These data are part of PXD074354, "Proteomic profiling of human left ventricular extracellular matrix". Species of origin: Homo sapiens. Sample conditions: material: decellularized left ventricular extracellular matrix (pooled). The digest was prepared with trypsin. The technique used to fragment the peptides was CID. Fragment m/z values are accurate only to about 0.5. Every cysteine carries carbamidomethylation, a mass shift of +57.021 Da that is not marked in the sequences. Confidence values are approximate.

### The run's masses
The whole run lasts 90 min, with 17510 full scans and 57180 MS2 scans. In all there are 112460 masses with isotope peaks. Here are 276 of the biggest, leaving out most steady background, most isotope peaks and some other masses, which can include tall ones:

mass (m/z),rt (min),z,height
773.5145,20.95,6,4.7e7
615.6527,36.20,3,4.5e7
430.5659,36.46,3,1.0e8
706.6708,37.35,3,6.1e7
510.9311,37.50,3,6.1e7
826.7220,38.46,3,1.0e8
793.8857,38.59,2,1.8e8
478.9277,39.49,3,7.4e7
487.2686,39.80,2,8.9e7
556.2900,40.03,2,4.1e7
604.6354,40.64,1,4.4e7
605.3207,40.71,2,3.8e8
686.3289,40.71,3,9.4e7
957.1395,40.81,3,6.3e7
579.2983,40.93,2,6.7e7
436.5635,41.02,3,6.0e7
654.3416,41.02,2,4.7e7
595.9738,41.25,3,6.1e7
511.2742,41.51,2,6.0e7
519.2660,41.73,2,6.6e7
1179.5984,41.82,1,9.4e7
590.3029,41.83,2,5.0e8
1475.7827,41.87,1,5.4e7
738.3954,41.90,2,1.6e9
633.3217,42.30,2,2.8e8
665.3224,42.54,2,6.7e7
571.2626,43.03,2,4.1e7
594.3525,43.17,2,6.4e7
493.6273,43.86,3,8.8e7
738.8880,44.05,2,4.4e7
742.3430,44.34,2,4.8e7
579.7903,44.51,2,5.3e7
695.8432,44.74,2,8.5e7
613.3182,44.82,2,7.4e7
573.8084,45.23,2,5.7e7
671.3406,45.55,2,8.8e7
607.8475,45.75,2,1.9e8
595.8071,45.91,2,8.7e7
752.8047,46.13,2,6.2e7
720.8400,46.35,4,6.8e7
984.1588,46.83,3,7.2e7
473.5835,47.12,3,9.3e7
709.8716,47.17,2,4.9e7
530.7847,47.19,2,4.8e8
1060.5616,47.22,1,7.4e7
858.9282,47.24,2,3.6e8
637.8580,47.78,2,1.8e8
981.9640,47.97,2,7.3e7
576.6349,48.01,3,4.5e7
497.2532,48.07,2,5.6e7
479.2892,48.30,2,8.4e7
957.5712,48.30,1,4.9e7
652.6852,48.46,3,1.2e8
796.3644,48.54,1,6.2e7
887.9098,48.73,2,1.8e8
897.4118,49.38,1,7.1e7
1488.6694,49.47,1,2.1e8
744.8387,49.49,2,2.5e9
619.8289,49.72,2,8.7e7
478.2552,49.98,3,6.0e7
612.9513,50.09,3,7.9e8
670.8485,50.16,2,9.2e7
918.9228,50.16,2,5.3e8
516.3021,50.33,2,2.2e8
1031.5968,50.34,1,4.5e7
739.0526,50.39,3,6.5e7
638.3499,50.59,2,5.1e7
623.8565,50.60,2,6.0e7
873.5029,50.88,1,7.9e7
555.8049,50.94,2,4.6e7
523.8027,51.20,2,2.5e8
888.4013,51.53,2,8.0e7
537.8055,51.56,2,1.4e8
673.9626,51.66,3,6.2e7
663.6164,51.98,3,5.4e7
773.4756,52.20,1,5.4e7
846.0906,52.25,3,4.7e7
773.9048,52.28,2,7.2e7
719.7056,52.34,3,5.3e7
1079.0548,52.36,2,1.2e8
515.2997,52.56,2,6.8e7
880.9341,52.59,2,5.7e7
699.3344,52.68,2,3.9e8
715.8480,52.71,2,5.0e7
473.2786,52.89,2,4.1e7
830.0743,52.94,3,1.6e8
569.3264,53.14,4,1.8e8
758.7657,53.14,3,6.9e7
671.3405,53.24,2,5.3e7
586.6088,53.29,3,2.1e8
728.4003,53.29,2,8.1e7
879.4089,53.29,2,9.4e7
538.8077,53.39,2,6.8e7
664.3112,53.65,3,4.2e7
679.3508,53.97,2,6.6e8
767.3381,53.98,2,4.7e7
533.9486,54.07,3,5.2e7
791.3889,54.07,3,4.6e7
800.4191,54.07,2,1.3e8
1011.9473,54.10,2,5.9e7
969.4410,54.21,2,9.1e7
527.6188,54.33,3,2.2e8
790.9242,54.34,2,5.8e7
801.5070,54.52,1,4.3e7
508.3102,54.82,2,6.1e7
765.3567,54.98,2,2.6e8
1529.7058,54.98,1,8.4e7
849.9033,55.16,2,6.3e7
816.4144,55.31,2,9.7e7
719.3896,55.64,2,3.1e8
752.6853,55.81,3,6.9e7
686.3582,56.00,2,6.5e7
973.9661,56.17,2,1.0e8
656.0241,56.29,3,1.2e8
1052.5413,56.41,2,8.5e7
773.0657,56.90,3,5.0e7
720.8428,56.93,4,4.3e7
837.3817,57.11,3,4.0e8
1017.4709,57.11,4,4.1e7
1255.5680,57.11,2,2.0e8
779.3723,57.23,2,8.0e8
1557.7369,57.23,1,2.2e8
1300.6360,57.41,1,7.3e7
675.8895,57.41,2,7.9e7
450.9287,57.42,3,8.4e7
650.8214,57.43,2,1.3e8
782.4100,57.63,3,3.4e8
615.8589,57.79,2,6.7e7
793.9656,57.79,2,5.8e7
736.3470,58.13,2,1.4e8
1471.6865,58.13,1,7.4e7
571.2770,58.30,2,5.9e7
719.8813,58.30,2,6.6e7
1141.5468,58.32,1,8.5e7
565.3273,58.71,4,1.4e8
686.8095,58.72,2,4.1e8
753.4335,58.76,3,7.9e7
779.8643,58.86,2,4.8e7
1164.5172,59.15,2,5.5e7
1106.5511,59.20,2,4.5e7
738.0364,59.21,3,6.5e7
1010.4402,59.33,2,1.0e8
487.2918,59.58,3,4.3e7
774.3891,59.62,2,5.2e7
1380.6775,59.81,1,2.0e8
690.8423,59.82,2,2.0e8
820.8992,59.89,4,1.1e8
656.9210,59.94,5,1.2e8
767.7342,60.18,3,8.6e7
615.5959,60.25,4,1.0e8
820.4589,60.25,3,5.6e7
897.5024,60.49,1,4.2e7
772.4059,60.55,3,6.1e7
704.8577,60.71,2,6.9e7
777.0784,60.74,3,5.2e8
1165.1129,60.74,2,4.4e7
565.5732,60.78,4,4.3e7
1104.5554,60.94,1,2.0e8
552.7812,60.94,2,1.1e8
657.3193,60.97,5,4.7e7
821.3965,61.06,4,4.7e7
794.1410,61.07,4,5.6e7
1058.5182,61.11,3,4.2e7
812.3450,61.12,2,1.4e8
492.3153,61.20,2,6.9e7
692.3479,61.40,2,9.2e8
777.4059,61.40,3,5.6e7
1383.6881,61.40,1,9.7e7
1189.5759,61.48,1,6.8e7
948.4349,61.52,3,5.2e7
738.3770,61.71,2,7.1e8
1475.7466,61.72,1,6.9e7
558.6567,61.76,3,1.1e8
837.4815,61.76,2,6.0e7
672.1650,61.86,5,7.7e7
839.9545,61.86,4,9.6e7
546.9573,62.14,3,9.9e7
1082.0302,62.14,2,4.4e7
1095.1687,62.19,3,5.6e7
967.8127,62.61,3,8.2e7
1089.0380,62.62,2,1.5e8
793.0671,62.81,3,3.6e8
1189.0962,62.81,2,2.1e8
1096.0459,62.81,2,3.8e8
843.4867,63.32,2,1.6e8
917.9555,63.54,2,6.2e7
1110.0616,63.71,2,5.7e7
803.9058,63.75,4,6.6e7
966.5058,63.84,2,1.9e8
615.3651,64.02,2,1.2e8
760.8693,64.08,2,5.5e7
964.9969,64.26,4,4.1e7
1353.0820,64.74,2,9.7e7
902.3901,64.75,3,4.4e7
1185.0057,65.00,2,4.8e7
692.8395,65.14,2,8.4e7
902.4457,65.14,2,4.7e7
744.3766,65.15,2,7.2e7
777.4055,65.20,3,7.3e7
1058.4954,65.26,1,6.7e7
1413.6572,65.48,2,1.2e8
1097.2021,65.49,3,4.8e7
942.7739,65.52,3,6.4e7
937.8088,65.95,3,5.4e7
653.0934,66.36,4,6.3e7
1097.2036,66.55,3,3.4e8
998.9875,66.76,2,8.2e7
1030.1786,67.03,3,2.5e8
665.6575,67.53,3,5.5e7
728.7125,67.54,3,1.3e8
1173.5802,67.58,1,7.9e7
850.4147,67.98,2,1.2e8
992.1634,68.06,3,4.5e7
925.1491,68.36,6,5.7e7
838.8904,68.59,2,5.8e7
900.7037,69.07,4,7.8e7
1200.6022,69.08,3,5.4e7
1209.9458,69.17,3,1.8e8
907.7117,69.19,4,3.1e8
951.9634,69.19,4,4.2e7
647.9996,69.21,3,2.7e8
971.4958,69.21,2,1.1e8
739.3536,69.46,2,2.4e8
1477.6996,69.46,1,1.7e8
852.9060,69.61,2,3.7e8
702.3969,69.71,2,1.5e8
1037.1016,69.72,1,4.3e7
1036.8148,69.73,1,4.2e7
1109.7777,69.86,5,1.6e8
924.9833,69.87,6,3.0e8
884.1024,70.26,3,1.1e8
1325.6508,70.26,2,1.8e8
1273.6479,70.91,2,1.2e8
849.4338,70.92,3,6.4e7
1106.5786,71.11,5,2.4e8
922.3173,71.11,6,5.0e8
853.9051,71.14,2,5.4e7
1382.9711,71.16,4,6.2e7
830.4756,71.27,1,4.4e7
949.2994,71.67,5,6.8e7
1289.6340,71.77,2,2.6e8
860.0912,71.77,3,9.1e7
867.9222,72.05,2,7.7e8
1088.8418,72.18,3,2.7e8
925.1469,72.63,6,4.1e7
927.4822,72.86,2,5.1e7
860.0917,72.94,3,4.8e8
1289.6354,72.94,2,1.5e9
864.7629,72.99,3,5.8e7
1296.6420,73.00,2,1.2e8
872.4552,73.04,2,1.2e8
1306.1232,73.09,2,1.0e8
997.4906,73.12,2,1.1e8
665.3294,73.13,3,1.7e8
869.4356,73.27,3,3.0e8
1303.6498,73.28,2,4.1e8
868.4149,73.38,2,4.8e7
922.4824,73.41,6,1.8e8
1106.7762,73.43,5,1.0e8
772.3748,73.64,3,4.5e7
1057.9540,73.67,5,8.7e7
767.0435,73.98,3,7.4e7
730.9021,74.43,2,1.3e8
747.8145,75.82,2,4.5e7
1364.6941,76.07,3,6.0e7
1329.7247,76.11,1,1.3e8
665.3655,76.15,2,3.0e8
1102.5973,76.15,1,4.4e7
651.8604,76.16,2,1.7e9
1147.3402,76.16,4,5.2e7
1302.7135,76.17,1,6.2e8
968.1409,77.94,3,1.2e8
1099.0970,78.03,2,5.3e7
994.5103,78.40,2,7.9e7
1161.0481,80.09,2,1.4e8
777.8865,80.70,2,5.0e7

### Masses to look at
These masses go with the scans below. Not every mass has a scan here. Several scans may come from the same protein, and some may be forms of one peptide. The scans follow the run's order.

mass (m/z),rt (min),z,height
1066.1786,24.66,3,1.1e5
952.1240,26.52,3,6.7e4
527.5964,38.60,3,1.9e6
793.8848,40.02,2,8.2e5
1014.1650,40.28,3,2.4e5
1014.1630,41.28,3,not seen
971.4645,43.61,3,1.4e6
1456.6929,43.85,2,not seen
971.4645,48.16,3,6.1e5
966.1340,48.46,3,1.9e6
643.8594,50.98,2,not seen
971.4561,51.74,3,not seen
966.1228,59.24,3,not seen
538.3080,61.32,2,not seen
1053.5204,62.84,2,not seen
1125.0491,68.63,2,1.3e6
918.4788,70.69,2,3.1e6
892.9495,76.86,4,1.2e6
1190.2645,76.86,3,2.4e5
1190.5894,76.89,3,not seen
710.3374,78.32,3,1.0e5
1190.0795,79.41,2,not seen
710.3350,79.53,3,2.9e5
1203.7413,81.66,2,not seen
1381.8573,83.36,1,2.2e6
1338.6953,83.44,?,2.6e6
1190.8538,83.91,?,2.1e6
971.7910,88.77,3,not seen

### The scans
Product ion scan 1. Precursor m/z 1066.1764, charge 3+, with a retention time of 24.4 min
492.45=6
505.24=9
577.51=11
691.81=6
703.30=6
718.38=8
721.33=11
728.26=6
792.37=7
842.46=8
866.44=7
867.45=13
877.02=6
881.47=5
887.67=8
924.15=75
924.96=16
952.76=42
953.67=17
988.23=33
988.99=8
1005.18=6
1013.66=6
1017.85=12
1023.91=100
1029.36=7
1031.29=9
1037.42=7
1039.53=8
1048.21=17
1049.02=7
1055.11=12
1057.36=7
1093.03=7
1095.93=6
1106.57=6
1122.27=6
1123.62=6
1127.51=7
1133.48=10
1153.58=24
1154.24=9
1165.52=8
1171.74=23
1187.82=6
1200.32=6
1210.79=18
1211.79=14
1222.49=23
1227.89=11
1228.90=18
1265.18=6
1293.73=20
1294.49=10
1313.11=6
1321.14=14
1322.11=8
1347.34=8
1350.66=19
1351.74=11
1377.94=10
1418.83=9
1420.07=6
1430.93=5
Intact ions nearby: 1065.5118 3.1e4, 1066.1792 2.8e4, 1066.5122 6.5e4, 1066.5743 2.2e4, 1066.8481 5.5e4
Ions assigned:
y34+++: 1023.91
y20++ or y31+++: 924.15
y21++: 952.76
y22++: 988.23
y11: 1153.58
b14: 1222.49
b15: 1293.73
b16: 1350.66
y12: 1210.79
y30++: 1321.14
y12 isotope: 1211.79
b16 isotope: 1351.74
y11++: 577.51
b33++ or y15-NH3: 1418.83
y10-NH3: 1039.53
b27++: 1127.51
b13: 1123.62
b13-NH3: 1106.57
Matches:
* GAP(ox)GEKGEGGPP(ox)GVAGPP(ox)GGSGPAGPP(ox)GP(ox)QGVKGER, unlikely, 15%
* GAP(ox)GEKGEGGPP(ox)GVAGP(ox)PGGSGPAGPP(ox)GP(ox)QGVKGER, unlikely, 10%
* GAP(ox)GEKGEGGPP(ox)GVAGPP(ox)GGSGPAGP(ox)P(ox)GPQGVKGER, unlikely, 5%

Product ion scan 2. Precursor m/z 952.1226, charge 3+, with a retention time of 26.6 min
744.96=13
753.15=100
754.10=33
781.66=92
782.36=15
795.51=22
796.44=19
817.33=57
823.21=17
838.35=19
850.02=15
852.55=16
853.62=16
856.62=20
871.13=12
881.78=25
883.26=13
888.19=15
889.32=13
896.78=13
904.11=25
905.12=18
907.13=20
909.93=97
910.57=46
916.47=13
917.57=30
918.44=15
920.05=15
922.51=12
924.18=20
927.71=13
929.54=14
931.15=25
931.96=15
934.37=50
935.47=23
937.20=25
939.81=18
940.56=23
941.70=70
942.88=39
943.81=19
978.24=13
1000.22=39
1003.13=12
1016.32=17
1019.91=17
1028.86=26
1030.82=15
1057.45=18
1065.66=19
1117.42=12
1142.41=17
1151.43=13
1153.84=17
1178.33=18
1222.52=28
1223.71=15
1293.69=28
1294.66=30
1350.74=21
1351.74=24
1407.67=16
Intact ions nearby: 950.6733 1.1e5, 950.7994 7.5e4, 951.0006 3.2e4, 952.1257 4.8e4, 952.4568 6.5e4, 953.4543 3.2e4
Ions assigned:
y17++: 753.15
b22++: 909.93
y18++: 781.66
y19++: 817.33
y23++: 1000.22
y15: 1294.66
b15: 1293.69
y24++: 1028.86
y8: 795.51
b16: 1350.74
y9: 852.55
y16: 1407.67
b9-NH3: 782.36
b25++: 1030.82
Matches:
* GAP(ox)GEKGEGGPP(ox)GVAGPP(ox)GGSGP(ox)AGPP(ox)GPQGVK, unlikely, 25%

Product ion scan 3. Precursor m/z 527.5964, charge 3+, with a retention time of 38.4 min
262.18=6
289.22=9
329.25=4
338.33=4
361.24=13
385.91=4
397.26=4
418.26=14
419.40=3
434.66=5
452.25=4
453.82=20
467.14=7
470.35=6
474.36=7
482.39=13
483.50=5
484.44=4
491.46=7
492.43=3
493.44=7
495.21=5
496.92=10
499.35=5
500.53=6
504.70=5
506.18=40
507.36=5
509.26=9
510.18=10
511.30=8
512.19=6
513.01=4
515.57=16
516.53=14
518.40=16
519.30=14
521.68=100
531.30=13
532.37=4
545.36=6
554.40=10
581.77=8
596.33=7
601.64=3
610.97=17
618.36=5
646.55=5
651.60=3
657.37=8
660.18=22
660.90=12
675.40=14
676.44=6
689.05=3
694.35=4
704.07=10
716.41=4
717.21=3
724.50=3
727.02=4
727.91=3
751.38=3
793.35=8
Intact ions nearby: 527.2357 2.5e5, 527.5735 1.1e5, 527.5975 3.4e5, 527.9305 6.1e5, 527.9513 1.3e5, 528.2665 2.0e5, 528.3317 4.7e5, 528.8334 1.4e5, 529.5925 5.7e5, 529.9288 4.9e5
Ions assigned:
precursor-H2O+++: 521.68
b8++: 453.82
b12++: 610.97
y7: 675.40
b9++: 482.39
y5: 531.30
y3: 361.24
b14++: 704.07
b11++: 554.40
b7: 793.35
y4: 474.36
y2: 262.18
y7 isotope: 676.44
y6: 618.36
y5 isotope: 532.37
Matches:
* KMM(ox)ADEALGSGLVSR, possible, 60%
* KM(ox)MADEALGSGLVSR, unlikely, 35%

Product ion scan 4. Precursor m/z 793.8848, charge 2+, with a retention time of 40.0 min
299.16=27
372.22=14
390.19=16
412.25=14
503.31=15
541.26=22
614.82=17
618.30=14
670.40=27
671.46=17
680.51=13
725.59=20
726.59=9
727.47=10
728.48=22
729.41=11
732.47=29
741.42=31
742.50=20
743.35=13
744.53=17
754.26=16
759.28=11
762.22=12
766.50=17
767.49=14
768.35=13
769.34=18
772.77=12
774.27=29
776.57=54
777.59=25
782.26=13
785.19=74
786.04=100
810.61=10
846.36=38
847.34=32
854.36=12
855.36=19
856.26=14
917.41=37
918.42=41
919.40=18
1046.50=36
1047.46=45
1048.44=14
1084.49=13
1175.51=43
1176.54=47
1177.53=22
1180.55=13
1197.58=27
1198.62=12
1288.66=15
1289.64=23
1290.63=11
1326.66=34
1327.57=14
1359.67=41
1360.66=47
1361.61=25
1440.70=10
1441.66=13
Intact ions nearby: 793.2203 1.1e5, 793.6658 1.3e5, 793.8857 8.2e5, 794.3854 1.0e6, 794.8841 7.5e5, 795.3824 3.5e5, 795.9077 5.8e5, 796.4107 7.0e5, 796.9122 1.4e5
Ions assigned:
precursor-H2O++: 785.19
y10: 1175.51
y12: 1359.67
y7: 846.36
y8: 917.41
y9: 1046.50
b12: 1326.66
b7: 741.42
y6: 732.47
b11: 1197.58
b3: 299.16
b6: 670.40
b5: 541.26
b7 isotope: 742.50
b8: 855.36
y13++: 744.53
y3: 390.19
y11: 1288.66
y4: 503.31
y3-H2O: 372.22
b4: 412.25
y5: 618.30
b12 isotope: 1327.57
b11-NH3: 1180.55
y12++: 680.51
b10: 1084.49
b11 isotope: 1198.62
b13: 1440.70
Matches:
* VQALEEANNDLENK, confident, 99%

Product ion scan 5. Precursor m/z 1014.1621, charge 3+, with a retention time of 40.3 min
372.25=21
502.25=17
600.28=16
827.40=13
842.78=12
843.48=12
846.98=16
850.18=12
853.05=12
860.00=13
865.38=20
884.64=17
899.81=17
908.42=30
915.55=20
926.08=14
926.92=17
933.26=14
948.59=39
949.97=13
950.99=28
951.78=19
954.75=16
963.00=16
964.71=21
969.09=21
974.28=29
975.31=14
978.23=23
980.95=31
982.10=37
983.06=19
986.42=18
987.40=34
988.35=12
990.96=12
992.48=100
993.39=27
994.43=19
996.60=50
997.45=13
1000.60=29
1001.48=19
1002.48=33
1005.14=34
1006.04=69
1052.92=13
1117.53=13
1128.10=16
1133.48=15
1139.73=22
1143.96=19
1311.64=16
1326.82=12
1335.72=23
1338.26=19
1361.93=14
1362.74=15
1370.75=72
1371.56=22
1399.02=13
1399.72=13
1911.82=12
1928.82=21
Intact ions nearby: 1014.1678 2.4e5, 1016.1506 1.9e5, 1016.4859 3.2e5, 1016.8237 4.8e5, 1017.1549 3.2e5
Ions assigned:
b25++: 1370.75
y9-H2O or b25-H2O+++: 908.42
y11: 1139.73
y4: 372.25
b15++: 865.38
y18++: 899.81
y13: 1311.64
y26+++: 933.26
b25-H2O++: 1361.93
y8: 827.40
y26++ or y14: 1399.02
y19: 1911.82
Matches:
* KN(deam)HKEEM(ox)SQLTGQNSGDVNVEINVAPGK, possible, 45%
* KNHKEEM(ox)SQ(deam)LTGQNSGDVNVEINVAPGK, unlikely, 10%
* KNHKEEM(ox)SQLTGQN(deam)SGDVNVEINVAPGK, unlikely, 10%
* KNHKEEM(ox)SQLTGQNSGDVNVEINVAPGK as its M+1 isotope, unlikely, 5%

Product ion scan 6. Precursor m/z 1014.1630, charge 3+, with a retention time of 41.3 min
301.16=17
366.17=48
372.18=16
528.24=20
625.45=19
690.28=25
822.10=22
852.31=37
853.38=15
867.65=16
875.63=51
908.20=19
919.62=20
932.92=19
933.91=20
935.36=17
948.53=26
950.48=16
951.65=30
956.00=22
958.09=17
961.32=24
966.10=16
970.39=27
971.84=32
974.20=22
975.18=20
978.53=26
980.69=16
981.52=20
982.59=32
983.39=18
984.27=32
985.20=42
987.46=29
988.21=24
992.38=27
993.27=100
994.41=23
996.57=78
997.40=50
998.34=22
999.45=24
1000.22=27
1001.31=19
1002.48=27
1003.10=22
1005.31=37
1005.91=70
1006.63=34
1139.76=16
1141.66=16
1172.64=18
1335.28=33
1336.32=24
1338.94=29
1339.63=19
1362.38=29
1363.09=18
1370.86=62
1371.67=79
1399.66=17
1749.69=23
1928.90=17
Ions assigned:
a12: 1371.67
b25++: 1370.86
b24++: 1335.28
y27+++: 971.84
b17++: 951.65
b14++: 822.10
b12 or y26++: 1399.66
y3: 301.16
y11: 1139.76
y4: 372.18
Matches:
* KNHKEEM(ox)SQLTGQN(deam)SGDVNVEINVAPGK, unlikely, 15%
* KNHKEEM(ox)SQ(deam)LTGQNSGDVNVEINVAPGK, unlikely, 15%
* KNHKEEM(ox)SQLTGQ(deam)NSGDVNVEINVAPGK, unlikely, 10%
* KN(deam)HKEEM(ox)SQLTGQNSGDVNVEINVAPGK, unlikely, 5%

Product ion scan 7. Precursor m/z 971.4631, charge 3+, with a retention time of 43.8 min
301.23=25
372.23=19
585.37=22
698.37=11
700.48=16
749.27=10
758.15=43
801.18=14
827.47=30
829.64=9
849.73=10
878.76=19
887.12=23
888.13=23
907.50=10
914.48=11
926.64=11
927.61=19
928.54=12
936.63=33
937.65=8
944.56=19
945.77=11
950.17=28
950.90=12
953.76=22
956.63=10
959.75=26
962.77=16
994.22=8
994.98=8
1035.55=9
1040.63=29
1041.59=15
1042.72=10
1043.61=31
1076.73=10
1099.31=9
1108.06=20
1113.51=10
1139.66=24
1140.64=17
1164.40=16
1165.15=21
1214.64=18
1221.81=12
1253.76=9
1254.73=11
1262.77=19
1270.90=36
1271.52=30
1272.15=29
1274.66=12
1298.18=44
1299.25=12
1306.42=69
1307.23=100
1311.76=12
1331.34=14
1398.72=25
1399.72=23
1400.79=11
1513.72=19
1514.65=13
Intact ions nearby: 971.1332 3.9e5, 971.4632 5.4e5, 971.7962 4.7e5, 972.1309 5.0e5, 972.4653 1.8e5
Ions assigned:
b24++: 1306.42
b13++: 758.15
b23++: 1270.90
b17++: 936.63
b19++: 1043.61
y8: 827.47
y10: 1040.63
y14: 1398.72
y3: 301.23
y11: 1139.66
y6: 585.37
b20++: 1108.06
y15: 1513.72
y4: 372.23
b10: 1214.64
y11 isotope: 1140.64
b21++: 1164.40
y10 isotope: 1041.59
y25++: 1331.34
y13: 1311.76
b22++: 1221.81
y7: 698.37
y9: 926.64
y12: 1254.73
b9: 1113.51
b18++: 994.22
Matches:
* NHKEEM(ox)SQLTGQN(deam)SGDVNVEINVAPGK, probable, 85%
* NHKEEM(ox)SQLTGQ(deam)NSGDVNVEINVAPGK, unlikely, 10%

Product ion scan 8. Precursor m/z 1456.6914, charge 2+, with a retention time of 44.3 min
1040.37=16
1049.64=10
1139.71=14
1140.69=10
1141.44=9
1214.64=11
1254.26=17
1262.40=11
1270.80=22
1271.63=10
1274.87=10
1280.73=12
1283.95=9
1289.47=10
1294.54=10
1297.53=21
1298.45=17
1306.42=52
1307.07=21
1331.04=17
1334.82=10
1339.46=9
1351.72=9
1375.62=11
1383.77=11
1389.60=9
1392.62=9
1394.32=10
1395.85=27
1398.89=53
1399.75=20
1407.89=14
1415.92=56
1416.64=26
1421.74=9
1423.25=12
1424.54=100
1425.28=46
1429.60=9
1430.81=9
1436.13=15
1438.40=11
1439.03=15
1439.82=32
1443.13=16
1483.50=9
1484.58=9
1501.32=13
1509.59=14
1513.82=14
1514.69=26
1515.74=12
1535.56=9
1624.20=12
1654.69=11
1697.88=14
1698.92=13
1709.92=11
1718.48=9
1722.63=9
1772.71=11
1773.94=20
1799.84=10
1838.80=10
The same neutral mass as scan 7, in a different charge state and at about the same time. Recurring here: that scan's b10, y11, y14 and y15.
Ions assigned:
y14: 1398.89
b13: 1514.69
b16: 1773.94
y11: 1139.71
y15: 1513.82
b13 isotope: 1515.74
b10: 1214.64
y11 isotope: 1140.69
y18: 1799.84
Matches:
* NHKEEM(ox)SQLTGQN(deam)SGDVNVEINVAPGK, probable, 90%

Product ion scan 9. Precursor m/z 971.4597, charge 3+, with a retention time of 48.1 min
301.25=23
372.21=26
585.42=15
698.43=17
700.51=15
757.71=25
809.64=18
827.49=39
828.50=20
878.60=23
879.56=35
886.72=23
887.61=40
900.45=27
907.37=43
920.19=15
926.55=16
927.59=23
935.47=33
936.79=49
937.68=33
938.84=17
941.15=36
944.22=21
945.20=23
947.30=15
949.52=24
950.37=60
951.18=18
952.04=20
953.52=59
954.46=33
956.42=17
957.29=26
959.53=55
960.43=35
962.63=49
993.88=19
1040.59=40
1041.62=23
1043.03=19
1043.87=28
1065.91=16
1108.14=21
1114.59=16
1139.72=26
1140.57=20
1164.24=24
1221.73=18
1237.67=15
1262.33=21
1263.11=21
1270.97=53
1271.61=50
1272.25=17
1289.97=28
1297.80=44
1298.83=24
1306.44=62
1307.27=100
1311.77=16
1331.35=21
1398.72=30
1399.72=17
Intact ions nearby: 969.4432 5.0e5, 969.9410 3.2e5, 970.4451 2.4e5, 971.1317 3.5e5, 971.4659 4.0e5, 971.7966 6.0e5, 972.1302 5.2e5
Ions assigned:
b24++: 1306.44
b23++: 1270.97
b17++: 936.79
b24-H2O++: 1297.80
y10: 1040.59
b16++: 887.61
y8: 827.49
y14: 1398.72
b19++: 1043.87
y18++: 900.45
y4: 372.21
y11: 1139.72
b13++: 757.71
y10 isotope: 1041.62
y3: 301.25
b16-H2O++: 878.60
b23-H2O++: 1262.33
y25++: 1331.35
b20++: 1108.14
y8 isotope: 828.50
y11 isotope: 1140.57
b18++: 993.88
b22++: 1221.73
y19++: 956.42
y7: 698.43
y9: 926.55
b9: 1114.59
y13: 1311.77
y12-NH3: 1237.67
y6: 585.42
Matches:
* NHKEEM(ox)SQ(deam)LTGQNSGDVNVEINVAPGK, possible, 40%
* NHKEEM(ox)SQLTGQ(deam)NSGDVNVEINVAPGK, unlikely, 20%
* NHKEEM(ox)SQLTGQN(deam)SGDVNVEINVAPGK, unlikely, 15%
* N(deam)HKEEM(ox)SQLTGQNSGDVNVEINVAPGK, unlikely, 15%

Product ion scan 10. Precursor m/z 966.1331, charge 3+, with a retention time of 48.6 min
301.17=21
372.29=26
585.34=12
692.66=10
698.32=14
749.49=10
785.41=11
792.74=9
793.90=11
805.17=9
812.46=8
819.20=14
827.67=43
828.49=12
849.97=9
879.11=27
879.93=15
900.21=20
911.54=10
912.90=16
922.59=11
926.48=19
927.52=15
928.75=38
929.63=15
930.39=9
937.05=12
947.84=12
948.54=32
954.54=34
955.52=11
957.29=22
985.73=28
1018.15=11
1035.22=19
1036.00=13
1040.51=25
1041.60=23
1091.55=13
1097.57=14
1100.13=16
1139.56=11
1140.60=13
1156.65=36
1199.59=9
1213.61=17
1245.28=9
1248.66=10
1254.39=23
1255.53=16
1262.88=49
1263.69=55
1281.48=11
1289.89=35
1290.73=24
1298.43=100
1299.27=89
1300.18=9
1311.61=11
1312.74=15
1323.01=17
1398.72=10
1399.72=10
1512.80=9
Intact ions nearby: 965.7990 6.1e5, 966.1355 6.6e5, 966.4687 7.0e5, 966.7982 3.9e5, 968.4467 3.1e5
Relative to scan 7, the neutral mass is about 15.99 Da lighter. Recurring here: that scan's y3, y4, y6, y7, y8 and y9. Shifted by that mass, divided by the ion's charge: scan 7's b9 to 1097.57, b17++ to 928.75, b20++ to 1100.13, b21++ to 1156.65, b22++ to 1213.61.
Ions assigned:
b24++: 1298.43
b23++: 1262.88
y8: 827.67
b17++: 928.75
b21++: 1156.65
b24-H2O++: 1289.89
b16++: 879.11
y4: 372.29
y19++: 957.29
y3: 301.17
y9: 926.48
b22++: 1213.61
b20++: 1100.13
y13: 1312.74
y7: 698.32
b9: 1097.57
y11: 1140.60
y8 isotope: 828.49
y6: 585.34
b13++: 749.49
b12++: 692.66
y17++: 849.97
b15-H2O++ or y16-H2O++: 812.46
Matches:
* NHKEEMSQLTGQNSGDVN(deam)VEINVAPGK, possible, 55%
* NHKEEMSQLTGQ(deam)NSGDVNVEINVAPGK, unlikely, 20%
* NHKEEMSQLTGQN(deam)SGDVNVEINVAPGK, unlikely, 10%

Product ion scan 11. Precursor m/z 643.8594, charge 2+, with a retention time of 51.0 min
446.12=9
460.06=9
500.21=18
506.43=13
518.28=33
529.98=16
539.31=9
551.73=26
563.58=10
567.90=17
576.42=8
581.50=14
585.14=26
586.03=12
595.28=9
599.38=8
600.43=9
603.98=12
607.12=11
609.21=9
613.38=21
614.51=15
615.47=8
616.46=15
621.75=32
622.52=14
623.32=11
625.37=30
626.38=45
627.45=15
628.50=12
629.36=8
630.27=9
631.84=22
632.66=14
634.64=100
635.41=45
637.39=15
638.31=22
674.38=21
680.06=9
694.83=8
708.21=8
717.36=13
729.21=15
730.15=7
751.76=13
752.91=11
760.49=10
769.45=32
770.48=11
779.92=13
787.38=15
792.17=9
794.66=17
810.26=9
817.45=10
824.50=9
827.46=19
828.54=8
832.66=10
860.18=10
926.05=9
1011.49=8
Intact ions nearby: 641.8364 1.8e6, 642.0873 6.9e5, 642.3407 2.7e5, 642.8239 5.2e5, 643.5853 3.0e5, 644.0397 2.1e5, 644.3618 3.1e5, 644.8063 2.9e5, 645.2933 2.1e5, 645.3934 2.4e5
Ions assigned:
precursor-H2O++: 634.64
y5: 518.28
b7: 769.45
b6: 613.38
y6: 674.38
b5 or y5-H2O: 500.21
y10++: 529.98
y7: 787.38
b11-H2O++: 576.42
Matches:
* VETGILRP(ox)GMVV, possible, 40%
* VETGILRPGM(ox)VV, unlikely, 20%

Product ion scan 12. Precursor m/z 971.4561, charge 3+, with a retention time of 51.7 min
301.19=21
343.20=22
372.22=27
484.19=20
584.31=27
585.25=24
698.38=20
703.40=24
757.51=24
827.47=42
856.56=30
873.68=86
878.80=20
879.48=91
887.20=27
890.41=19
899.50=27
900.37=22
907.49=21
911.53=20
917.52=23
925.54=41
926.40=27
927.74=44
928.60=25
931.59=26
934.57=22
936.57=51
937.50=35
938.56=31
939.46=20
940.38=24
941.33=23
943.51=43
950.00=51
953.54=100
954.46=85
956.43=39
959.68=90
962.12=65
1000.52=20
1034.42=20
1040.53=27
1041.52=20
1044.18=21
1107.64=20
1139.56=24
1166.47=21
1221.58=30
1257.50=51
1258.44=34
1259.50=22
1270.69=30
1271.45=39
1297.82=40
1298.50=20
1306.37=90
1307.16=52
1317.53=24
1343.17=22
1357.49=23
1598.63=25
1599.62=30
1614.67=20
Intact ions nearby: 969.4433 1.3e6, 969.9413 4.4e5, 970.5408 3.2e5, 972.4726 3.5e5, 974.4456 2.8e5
Ions assigned:
b24++: 1306.37
y8: 827.47
b24-H2O++: 1297.82
y19++: 956.43
b23++: 1271.45
b22++: 1221.58
b16++: 887.20
y4: 372.22
y10: 1040.53
y11: 1139.56
y3: 301.19
b19-H2O++: 1034.42
y10 isotope: 1041.52
y7: 698.38
Matches:
* N(deam)HKEEM(ox)SQLTGQNSGDVNVEINVAPGK, unlikely, 35%
* NHKEEM(ox)SQ(deam)LTGQNSGDVNVEINVAPGK, unlikely, 15%
* NHKEEM(ox)SQLTGQN(deam)SGDVNVEINVAPGK, unlikely, 15%
* NHKEEM(ox)SQLTGQ(deam)NSGDVNVEINVAPGK, unlikely, 10%

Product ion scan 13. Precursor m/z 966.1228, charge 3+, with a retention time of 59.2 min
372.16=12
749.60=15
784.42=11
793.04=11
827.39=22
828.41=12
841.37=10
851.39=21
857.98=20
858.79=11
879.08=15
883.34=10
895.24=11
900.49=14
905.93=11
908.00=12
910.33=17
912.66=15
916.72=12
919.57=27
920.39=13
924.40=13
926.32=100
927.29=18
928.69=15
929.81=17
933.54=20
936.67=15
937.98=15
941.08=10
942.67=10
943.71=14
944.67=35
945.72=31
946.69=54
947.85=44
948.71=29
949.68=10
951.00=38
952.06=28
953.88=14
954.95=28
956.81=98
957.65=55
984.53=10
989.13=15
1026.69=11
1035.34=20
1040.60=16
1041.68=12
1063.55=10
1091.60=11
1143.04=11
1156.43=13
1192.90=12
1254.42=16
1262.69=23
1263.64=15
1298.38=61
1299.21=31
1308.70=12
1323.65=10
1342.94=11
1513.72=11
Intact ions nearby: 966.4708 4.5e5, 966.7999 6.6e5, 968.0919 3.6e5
Ions assigned:
y9: 926.32
y19++: 956.81
b24++: 1298.38
y8: 827.39
b19++: 1035.34
y9 isotope: 927.29
y10: 1040.60
b13++: 749.60
y18++: 900.49
b21++: 1156.43
y4: 372.16
y10 isotope: 1041.68
y8 isotope: 828.41
b14-H2O++: 784.42
y15: 1513.72
Matches:
* NHKEEMSQLTGQN(deam)SGDVNVEINVAPGK, possible, 40%
* NHKEEMSQLTGQNSGDVN(deam)VEINVAPGK, unlikely, 30%
* NHKEEMSQLTGQ(deam)NSGDVNVEINVAPGK, unlikely, 5%
* NHKEEMSQLTGQNSGDVNVEIN(deam)VAPGK, unlikely, 5%

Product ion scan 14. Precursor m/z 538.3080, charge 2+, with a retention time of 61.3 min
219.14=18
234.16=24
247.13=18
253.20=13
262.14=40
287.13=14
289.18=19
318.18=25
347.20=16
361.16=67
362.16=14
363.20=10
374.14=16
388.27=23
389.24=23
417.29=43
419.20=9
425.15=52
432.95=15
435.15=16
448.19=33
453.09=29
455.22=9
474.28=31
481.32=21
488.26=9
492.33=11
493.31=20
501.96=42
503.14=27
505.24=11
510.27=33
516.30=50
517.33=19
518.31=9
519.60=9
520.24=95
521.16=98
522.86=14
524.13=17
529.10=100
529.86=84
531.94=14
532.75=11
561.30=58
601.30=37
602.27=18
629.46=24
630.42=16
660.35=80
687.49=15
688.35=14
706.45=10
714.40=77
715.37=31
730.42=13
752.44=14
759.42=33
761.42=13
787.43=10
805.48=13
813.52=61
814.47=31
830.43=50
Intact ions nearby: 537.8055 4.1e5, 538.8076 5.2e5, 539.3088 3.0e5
Ions assigned:
precursor-H2O++: 529.10
y3: 361.16
y2: 262.14
y4: 474.28
a3: 318.18
b2: 289.18
y3 isotope: 362.16
y6: 730.42
y7: 787.43
Matches:
* KCGQKLVSR, possible, 55%
* NFVINVVNR as its M+1 isotope, unlikely, 20%

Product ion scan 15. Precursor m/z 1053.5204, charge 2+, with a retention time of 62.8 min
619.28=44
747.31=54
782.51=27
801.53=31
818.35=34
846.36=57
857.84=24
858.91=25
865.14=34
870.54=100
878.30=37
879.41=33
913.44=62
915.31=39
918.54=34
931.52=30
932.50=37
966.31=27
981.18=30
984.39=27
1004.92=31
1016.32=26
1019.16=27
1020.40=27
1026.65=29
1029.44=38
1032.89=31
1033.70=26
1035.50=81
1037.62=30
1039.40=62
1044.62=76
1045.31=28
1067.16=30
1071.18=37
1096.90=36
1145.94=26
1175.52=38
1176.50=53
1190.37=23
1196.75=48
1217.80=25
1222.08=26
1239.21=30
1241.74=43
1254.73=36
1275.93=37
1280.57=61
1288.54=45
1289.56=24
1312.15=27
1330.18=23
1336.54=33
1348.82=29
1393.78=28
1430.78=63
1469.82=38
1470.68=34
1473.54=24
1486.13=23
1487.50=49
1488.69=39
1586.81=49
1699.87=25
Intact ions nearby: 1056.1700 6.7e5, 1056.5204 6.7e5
Relative to scan 4, this peptide measures about 519.27 Da heavier. Shared peaks include that scan's y7, y10 and y11. Moved by the same mass: scan 4's b3 to 818.35 (b7 here), b4 to 931.52 (b8 here).
Ions assigned:
precursor-H2O++: 1044.62
b8-H2O: 913.44
y7: 846.36
b6: 747.31
y13: 1487.50
y14: 1586.81
y11: 1288.54
b5: 619.28
y16++: 915.31
y10: 1175.52
b7: 818.35
b8: 931.52
b15++: 858.91
y15++: 857.84
y11 isotope: 1289.56
Matches:
* YLDKVQALEEANNDLENK, confident, 99%

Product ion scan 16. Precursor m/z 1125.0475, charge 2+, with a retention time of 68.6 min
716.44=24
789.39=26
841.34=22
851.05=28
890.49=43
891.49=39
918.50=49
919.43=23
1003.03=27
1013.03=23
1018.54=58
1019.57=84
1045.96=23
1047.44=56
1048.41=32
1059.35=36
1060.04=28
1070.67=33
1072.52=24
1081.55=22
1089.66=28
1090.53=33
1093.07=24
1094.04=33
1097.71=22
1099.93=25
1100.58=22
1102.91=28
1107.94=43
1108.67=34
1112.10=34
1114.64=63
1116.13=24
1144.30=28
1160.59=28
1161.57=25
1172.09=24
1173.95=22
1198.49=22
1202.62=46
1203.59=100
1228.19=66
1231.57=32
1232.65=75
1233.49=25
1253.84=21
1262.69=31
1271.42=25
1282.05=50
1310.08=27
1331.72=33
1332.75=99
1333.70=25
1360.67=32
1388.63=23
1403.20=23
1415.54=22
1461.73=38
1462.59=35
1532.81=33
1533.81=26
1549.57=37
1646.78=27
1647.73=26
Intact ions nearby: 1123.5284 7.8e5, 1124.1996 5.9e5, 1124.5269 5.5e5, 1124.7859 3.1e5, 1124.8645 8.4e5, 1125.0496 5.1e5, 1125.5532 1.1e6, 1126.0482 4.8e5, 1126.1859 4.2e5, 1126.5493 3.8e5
Ions assigned:
b9: 1018.54
y9: 1047.44
y8: 918.50
b11: 1202.62
b8: 890.49
b12: 1331.72
y11: 1231.57
y9 isotope: 1048.41
b10: 1089.66
y10: 1160.59
y7: 789.39
y10 isotope: 1161.57
precursor-H2O++: 1116.13
b10-NH3: 1072.52
y8 isotope: 919.43
Matches:
* LASYLDKVQALEEANNDLEN, probable, 90%

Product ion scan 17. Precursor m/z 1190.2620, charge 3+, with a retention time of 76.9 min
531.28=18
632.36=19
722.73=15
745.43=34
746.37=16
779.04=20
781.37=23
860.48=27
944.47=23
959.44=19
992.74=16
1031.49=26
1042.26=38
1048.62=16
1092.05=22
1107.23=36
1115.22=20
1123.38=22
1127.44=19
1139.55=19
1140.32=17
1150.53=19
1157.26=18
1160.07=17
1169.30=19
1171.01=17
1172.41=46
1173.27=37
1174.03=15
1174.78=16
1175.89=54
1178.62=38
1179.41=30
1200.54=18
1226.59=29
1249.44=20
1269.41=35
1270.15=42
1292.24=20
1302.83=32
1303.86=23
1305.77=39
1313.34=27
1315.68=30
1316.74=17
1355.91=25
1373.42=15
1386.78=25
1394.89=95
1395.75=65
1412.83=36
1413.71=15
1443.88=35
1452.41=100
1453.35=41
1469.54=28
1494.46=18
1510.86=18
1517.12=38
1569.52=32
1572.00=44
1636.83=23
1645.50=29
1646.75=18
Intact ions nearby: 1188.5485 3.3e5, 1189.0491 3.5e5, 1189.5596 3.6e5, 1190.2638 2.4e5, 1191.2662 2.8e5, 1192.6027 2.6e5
Ions assigned:
y25++: 1452.41
y24++: 1394.89
b23++: 1305.77
b25++: 1412.83
y13: 1443.88
y22++: 1269.41
y7: 745.43
b28++: 1569.52
y12: 1315.68
b26++: 1469.54
y8: 860.48
y23++: 1313.34
b10: 1031.49
b8: 781.37
b9: 944.47
y28++: 1636.83
b22++: 1249.44
y14++: 779.04
y20++: 1139.55
b20++: 1127.44
y9: 959.44
y6: 632.36
b27-H2O++: 1510.86
y5: 531.28
y11: 1200.54
y12 isotope: 1316.74
y7 isotope: 746.37
y13++: 722.73
Matches:
* GPAAIQKN(deam)YSPYYNTIDDLKDQIVDLTVGNNK, probable, 85%
* GPAAIQ(deam)KNYSPYYNTIDDLKDQIVDLTVGNNK, unlikely, 10%

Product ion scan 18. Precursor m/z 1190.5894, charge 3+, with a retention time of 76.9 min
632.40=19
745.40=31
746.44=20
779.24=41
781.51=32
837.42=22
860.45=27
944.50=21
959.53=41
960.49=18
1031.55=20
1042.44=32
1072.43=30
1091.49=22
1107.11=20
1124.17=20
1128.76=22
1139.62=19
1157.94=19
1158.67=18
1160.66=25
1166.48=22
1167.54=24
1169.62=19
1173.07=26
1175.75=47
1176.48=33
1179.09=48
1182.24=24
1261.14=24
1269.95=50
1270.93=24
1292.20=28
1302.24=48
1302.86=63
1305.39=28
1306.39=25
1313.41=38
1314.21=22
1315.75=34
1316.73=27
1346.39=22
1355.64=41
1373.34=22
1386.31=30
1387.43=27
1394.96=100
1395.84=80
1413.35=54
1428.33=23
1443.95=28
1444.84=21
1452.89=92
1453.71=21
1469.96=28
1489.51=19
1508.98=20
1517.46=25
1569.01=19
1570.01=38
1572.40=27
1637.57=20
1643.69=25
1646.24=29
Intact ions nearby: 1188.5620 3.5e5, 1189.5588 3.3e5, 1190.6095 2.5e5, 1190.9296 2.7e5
Against scan 17, this peptide measures about 0.98 Da heavier. Shared peaks include scan 17's b28++, y6, y7, y8, y9, y23++, y24++ and y25++.
Ions assigned:
y24++: 1394.96
y25++: 1452.89
b25++: 1413.35
y22++: 1269.95
y9: 959.53
b24++: 1355.64
b28++: 1570.01
y23++: 1313.41
b8: 781.51
y7: 745.40
y10: 1072.43
b26++: 1469.96
y8: 860.45
b11: 1128.76
b9: 944.50
y28++: 1637.57
b10: 1031.55
y6: 632.40
y9 isotope: 960.49
Matches:
* GPAAIQKN(deam)YSPYYNTIDDLKDQ(deam)IVDLTVGNNK, likely, 70%
* GPAAIQKN(deam)YSPYYN(deam)TIDDLKDQIVDLTVGNNK, unlikely, 20%
* GPAAIQ(deam)KNYSPYYNTIDDLKDQ(deam)IVDLTVGNNK, unlikely, 10%

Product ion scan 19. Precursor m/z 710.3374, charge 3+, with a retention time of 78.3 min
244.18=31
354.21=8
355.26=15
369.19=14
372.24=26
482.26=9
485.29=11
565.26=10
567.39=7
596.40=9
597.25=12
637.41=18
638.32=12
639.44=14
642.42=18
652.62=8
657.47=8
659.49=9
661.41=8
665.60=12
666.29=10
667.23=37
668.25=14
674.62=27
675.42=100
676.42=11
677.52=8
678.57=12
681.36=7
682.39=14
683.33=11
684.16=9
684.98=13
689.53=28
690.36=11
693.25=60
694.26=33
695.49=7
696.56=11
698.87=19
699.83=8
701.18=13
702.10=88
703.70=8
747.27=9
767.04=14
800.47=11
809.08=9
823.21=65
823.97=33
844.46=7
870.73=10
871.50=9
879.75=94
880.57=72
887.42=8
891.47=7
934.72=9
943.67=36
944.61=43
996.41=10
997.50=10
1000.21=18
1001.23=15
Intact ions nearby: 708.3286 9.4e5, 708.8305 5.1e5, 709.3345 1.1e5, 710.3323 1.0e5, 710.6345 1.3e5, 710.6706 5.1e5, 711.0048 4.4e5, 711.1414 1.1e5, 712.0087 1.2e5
Ions assigned:
b16++: 879.75
b15++: 823.21
b17++: 943.67
y2: 244.18
y12++: 689.53
y3: 372.24
b6: 637.41
y3-NH3: 355.26
b12++: 665.60
y7: 800.47
y4: 485.29
b9: 996.41
y13++: 747.27
y3-H2O: 354.21
y10++: 567.39
Matches:
* M(ox)FTAGIDLMDM(ox)ASDILQPK, likely, 70%
* M(ox)FTAGIDLM(ox)DMASDILQPK, unlikely, 10%
* MFTAGIDLM(ox)DM(ox)ASDILQPK, unlikely, 5%

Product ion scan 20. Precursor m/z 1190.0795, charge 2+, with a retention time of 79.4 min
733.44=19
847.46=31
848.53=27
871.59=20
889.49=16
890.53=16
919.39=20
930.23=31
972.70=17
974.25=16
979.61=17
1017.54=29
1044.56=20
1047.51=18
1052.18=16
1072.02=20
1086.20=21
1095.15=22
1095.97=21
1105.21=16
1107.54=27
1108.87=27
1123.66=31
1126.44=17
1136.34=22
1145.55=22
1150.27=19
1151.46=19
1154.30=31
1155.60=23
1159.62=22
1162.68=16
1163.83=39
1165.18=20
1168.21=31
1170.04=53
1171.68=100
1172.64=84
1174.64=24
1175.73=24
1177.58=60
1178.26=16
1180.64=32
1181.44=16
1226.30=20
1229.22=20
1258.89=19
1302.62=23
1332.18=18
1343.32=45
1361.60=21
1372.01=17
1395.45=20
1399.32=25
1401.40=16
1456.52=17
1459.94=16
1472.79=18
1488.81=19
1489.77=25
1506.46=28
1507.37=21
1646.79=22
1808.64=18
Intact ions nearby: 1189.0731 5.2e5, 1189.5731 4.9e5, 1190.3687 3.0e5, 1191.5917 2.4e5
Ions assigned:
y10: 1177.58
precursor-H2O++: 1180.64
y13: 1489.77
y10-H2O: 1159.62
b15: 1646.79
y12: 1361.60
y8: 919.39
y6: 733.44
y13-NH3: 1472.79
Matches:
* LASYLDKVQALEEAN(deam)NDLEN(deam)K, unlikely, 30%
* LASYLDKVQALEEAN(deam)N(deam)DLENK, unlikely, 20%

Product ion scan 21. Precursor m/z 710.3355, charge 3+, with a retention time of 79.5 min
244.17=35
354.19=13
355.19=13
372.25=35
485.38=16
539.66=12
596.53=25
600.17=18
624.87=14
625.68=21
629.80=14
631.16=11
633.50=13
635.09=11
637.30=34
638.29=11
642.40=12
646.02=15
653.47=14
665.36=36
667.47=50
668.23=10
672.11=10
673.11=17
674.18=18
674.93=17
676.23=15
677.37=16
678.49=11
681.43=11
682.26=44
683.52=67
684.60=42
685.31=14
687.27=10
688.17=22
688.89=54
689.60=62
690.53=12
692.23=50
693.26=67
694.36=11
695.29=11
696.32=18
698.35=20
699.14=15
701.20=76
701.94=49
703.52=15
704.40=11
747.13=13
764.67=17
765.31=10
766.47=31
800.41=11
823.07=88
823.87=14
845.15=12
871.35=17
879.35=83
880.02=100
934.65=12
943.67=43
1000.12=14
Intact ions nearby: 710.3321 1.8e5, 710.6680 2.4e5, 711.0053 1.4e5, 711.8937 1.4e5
Ions assigned:
b15++: 823.07
b16++: 879.35
y12++: 689.60
b17++: 943.67
b12++: 665.36
y2: 244.17
y3: 372.25
b6: 637.30
b14++: 766.47
y8: 871.35
y4: 485.38
b11++: 629.80
y3-H2O: 354.19
y13++: 747.13
b17-H2O++: 934.65
y7: 800.41
b6 isotope: 638.29
Matches:
* M(ox)FTAGIDLM(ox)DMASDILQPK, possible, 45%
* M(ox)FTAGIDLMDM(ox)ASDILQPK, possible, 40%

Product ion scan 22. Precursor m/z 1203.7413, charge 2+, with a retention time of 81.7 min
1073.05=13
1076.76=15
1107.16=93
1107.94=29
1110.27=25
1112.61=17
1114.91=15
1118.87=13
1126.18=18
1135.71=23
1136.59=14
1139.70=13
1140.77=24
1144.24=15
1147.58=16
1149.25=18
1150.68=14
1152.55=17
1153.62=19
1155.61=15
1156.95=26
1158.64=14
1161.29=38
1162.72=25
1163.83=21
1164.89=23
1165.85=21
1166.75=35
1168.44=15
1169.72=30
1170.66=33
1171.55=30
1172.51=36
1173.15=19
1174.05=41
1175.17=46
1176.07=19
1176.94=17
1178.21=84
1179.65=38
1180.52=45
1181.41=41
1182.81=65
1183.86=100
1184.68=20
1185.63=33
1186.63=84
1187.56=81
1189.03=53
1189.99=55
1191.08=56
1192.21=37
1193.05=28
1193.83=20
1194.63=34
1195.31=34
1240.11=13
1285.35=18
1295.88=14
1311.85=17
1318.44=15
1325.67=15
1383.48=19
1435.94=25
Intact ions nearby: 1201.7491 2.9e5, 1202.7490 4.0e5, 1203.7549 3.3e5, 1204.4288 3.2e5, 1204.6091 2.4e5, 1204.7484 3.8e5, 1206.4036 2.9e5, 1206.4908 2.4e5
Ions assigned: no assignments
Matches: no confident match

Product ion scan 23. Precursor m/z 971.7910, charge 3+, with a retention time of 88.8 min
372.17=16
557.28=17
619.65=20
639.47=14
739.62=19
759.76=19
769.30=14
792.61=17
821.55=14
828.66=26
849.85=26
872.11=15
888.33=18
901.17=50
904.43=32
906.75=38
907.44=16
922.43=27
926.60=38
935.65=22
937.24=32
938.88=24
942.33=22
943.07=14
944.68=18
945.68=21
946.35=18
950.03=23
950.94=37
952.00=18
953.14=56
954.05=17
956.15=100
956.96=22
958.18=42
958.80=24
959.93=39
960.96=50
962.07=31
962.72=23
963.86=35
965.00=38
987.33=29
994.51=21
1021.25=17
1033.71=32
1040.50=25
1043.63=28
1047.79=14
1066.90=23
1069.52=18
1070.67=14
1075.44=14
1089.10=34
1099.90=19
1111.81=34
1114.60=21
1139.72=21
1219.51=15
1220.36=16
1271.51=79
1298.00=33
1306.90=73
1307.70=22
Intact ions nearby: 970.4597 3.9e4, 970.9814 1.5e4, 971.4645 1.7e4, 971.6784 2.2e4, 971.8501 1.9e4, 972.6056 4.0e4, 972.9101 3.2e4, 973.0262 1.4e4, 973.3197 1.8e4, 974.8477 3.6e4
Ions assigned:
b23++: 1271.51
b24++: 1306.90
y9: 926.60
b17++: 937.24
b25+++: 904.43
y17++: 849.85
y10: 1040.50
b18++: 994.51
y11: 1139.72
b9: 1114.60
b20+++: 739.62
y20++: 1021.25
y4: 372.17
b5: 639.47
y16++ or b15-H2O++: 821.55
b6-NH3: 769.30
Matches:
* N(deam)HKEEM(ox)SQLTGQN(deam)SGDVNVEINVAPGK, unlikely, 35%
* N(deam)HKEEM(ox)SQLTGQ(deam)NSGDVNVEINVAPGK, unlikely, 20%
* NHKEEM(ox)SQ(deam)LTGQN(deam)SGDVNVEINVAPGK, unlikely, 15%
* NHKEEM(ox)SQ(deam)LTGQ(deam)NSGDVNVEINVAPGK, unlikely, 5%

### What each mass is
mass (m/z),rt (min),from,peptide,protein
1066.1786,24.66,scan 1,GAP(ox)GEKGEGGPP(ox)GVAGPP(ox)GGSGPAGPP(ox)GP(ox)QGVKGER (only a guess),"COL3A1, if the peptide is right"
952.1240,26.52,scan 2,GAP(ox)GEKGEGGPP(ox)GVAGPP(ox)GGSGP(ox)AGPP(ox)GPQGVK (only a guess),"COL3A1, if the peptide is right"
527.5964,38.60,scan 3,KMM(ox)ADEALGSGLVSR (site uncertain),ECH1
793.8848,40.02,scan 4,VQALEEANNDLENK,"KRT9 (or a close relative), a contaminant"
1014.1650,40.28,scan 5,KN(deam)HKEEM(ox)SQLTGQNSGDVNVEINVAPGK (only a guess),"KRT9 (or a close relative), a contaminant, if the peptide is right"
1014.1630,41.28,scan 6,KNHKEEM(ox)SQLTGQN(deam)SGDVNVEINVAPGK (only a guess),"KRT9 (or a close relative), a contaminant, if the peptide is right"
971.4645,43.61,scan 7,NHKEEM(ox)SQLTGQN(deam)SGDVNVEINVAPGK (site uncertain),"KRT9 (or a close relative), a contaminant"
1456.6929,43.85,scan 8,NHKEEM(ox)SQLTGQN(deam)SGDVNVEINVAPGK,"KRT9 (or a close relative), a contaminant"
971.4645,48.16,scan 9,NHKEEM(ox)SQ(deam)LTGQNSGDVNVEINVAPGK (site uncertain),"KRT9 (or a close relative), a contaminant"
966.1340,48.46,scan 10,NHKEEMSQLTGQNSGDVN(deam)VEINVAPGK (site uncertain),"KRT9 (or a close relative), a contaminant"
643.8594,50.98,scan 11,VETGILRP(ox)GMVV (only a guess),"EEF1A2, if the peptide is right"
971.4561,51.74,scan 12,N(deam)HKEEM(ox)SQLTGQNSGDVNVEINVAPGK (only a guess),"KRT9 (or a close relative), a contaminant, if the peptide is right"
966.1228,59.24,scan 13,NHKEEMSQLTGQN(deam)SGDVNVEINVAPGK (site uncertain),"KRT9 (or a close relative), a contaminant"
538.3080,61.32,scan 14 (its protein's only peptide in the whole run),KCGQKLVSR (uncertain),"NWD2, if the peptide is right (rests on one peptide)"
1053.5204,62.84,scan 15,YLDKVQALEEANNDLENK,"KRT9 (or a close relative), a contaminant"
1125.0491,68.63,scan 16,LASYLDKVQALEEANNDLEN,"KRT9 (or a close relative), a contaminant"
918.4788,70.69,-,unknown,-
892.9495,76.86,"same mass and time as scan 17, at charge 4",GPAAIQKN(deam)YSPYYNTIDDLKDQIVDLTVGNNK (site uncertain),"KRT9 (or a close relative), a contaminant"
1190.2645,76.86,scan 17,GPAAIQKN(deam)YSPYYNTIDDLKDQIVDLTVGNNK (site uncertain),"KRT9 (or a close relative), a contaminant"
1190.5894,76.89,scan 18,GPAAIQKN(deam)YSPYYNTIDDLKDQ(deam)IVDLTVGNNK (site uncertain),"KRT9 (or a close relative), a contaminant"
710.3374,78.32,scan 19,M(ox)FTAGIDLMDM(ox)ASDILQPK (site uncertain),ECH1
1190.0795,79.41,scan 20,LASYLDKVQALEEAN(deam)NDLEN(deam)K (only a guess),"KRT9 (or a close relative), a contaminant, if the peptide is right"
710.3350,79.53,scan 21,M(ox)FTAGIDLM(ox)DMASDILQPK (site uncertain),ECH1
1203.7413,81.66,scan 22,unknown,-
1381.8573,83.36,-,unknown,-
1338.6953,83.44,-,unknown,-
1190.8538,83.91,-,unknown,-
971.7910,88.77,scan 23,N(deam)HKEEM(ox)SQLTGQN(deam)SGDVNVEINVAPGK (site uncertain),"KRT9 (or a close relative), a contaminant"

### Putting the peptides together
- Scans 3, 19 and 21: 2 peptides of Delta(3,5)-Delta(2,4)-dienoyl-CoA isomerase, mitochondrial (ECH1, Q13011). These scans cover residues 113-131 and 231-245 of its 328 residues.
- Scans 4, 7, 8, 9, 10, 13, 15, 16, 17, 18 and 23: 5 peptides of Keratin, type I cytoskeletal 9 (KRT9, P35527), a common contaminant. These scans cover residues 164-184, 193-224 and 291-317 of its 623 residues. Scans 5, 6, 12 and 20 may belong here too.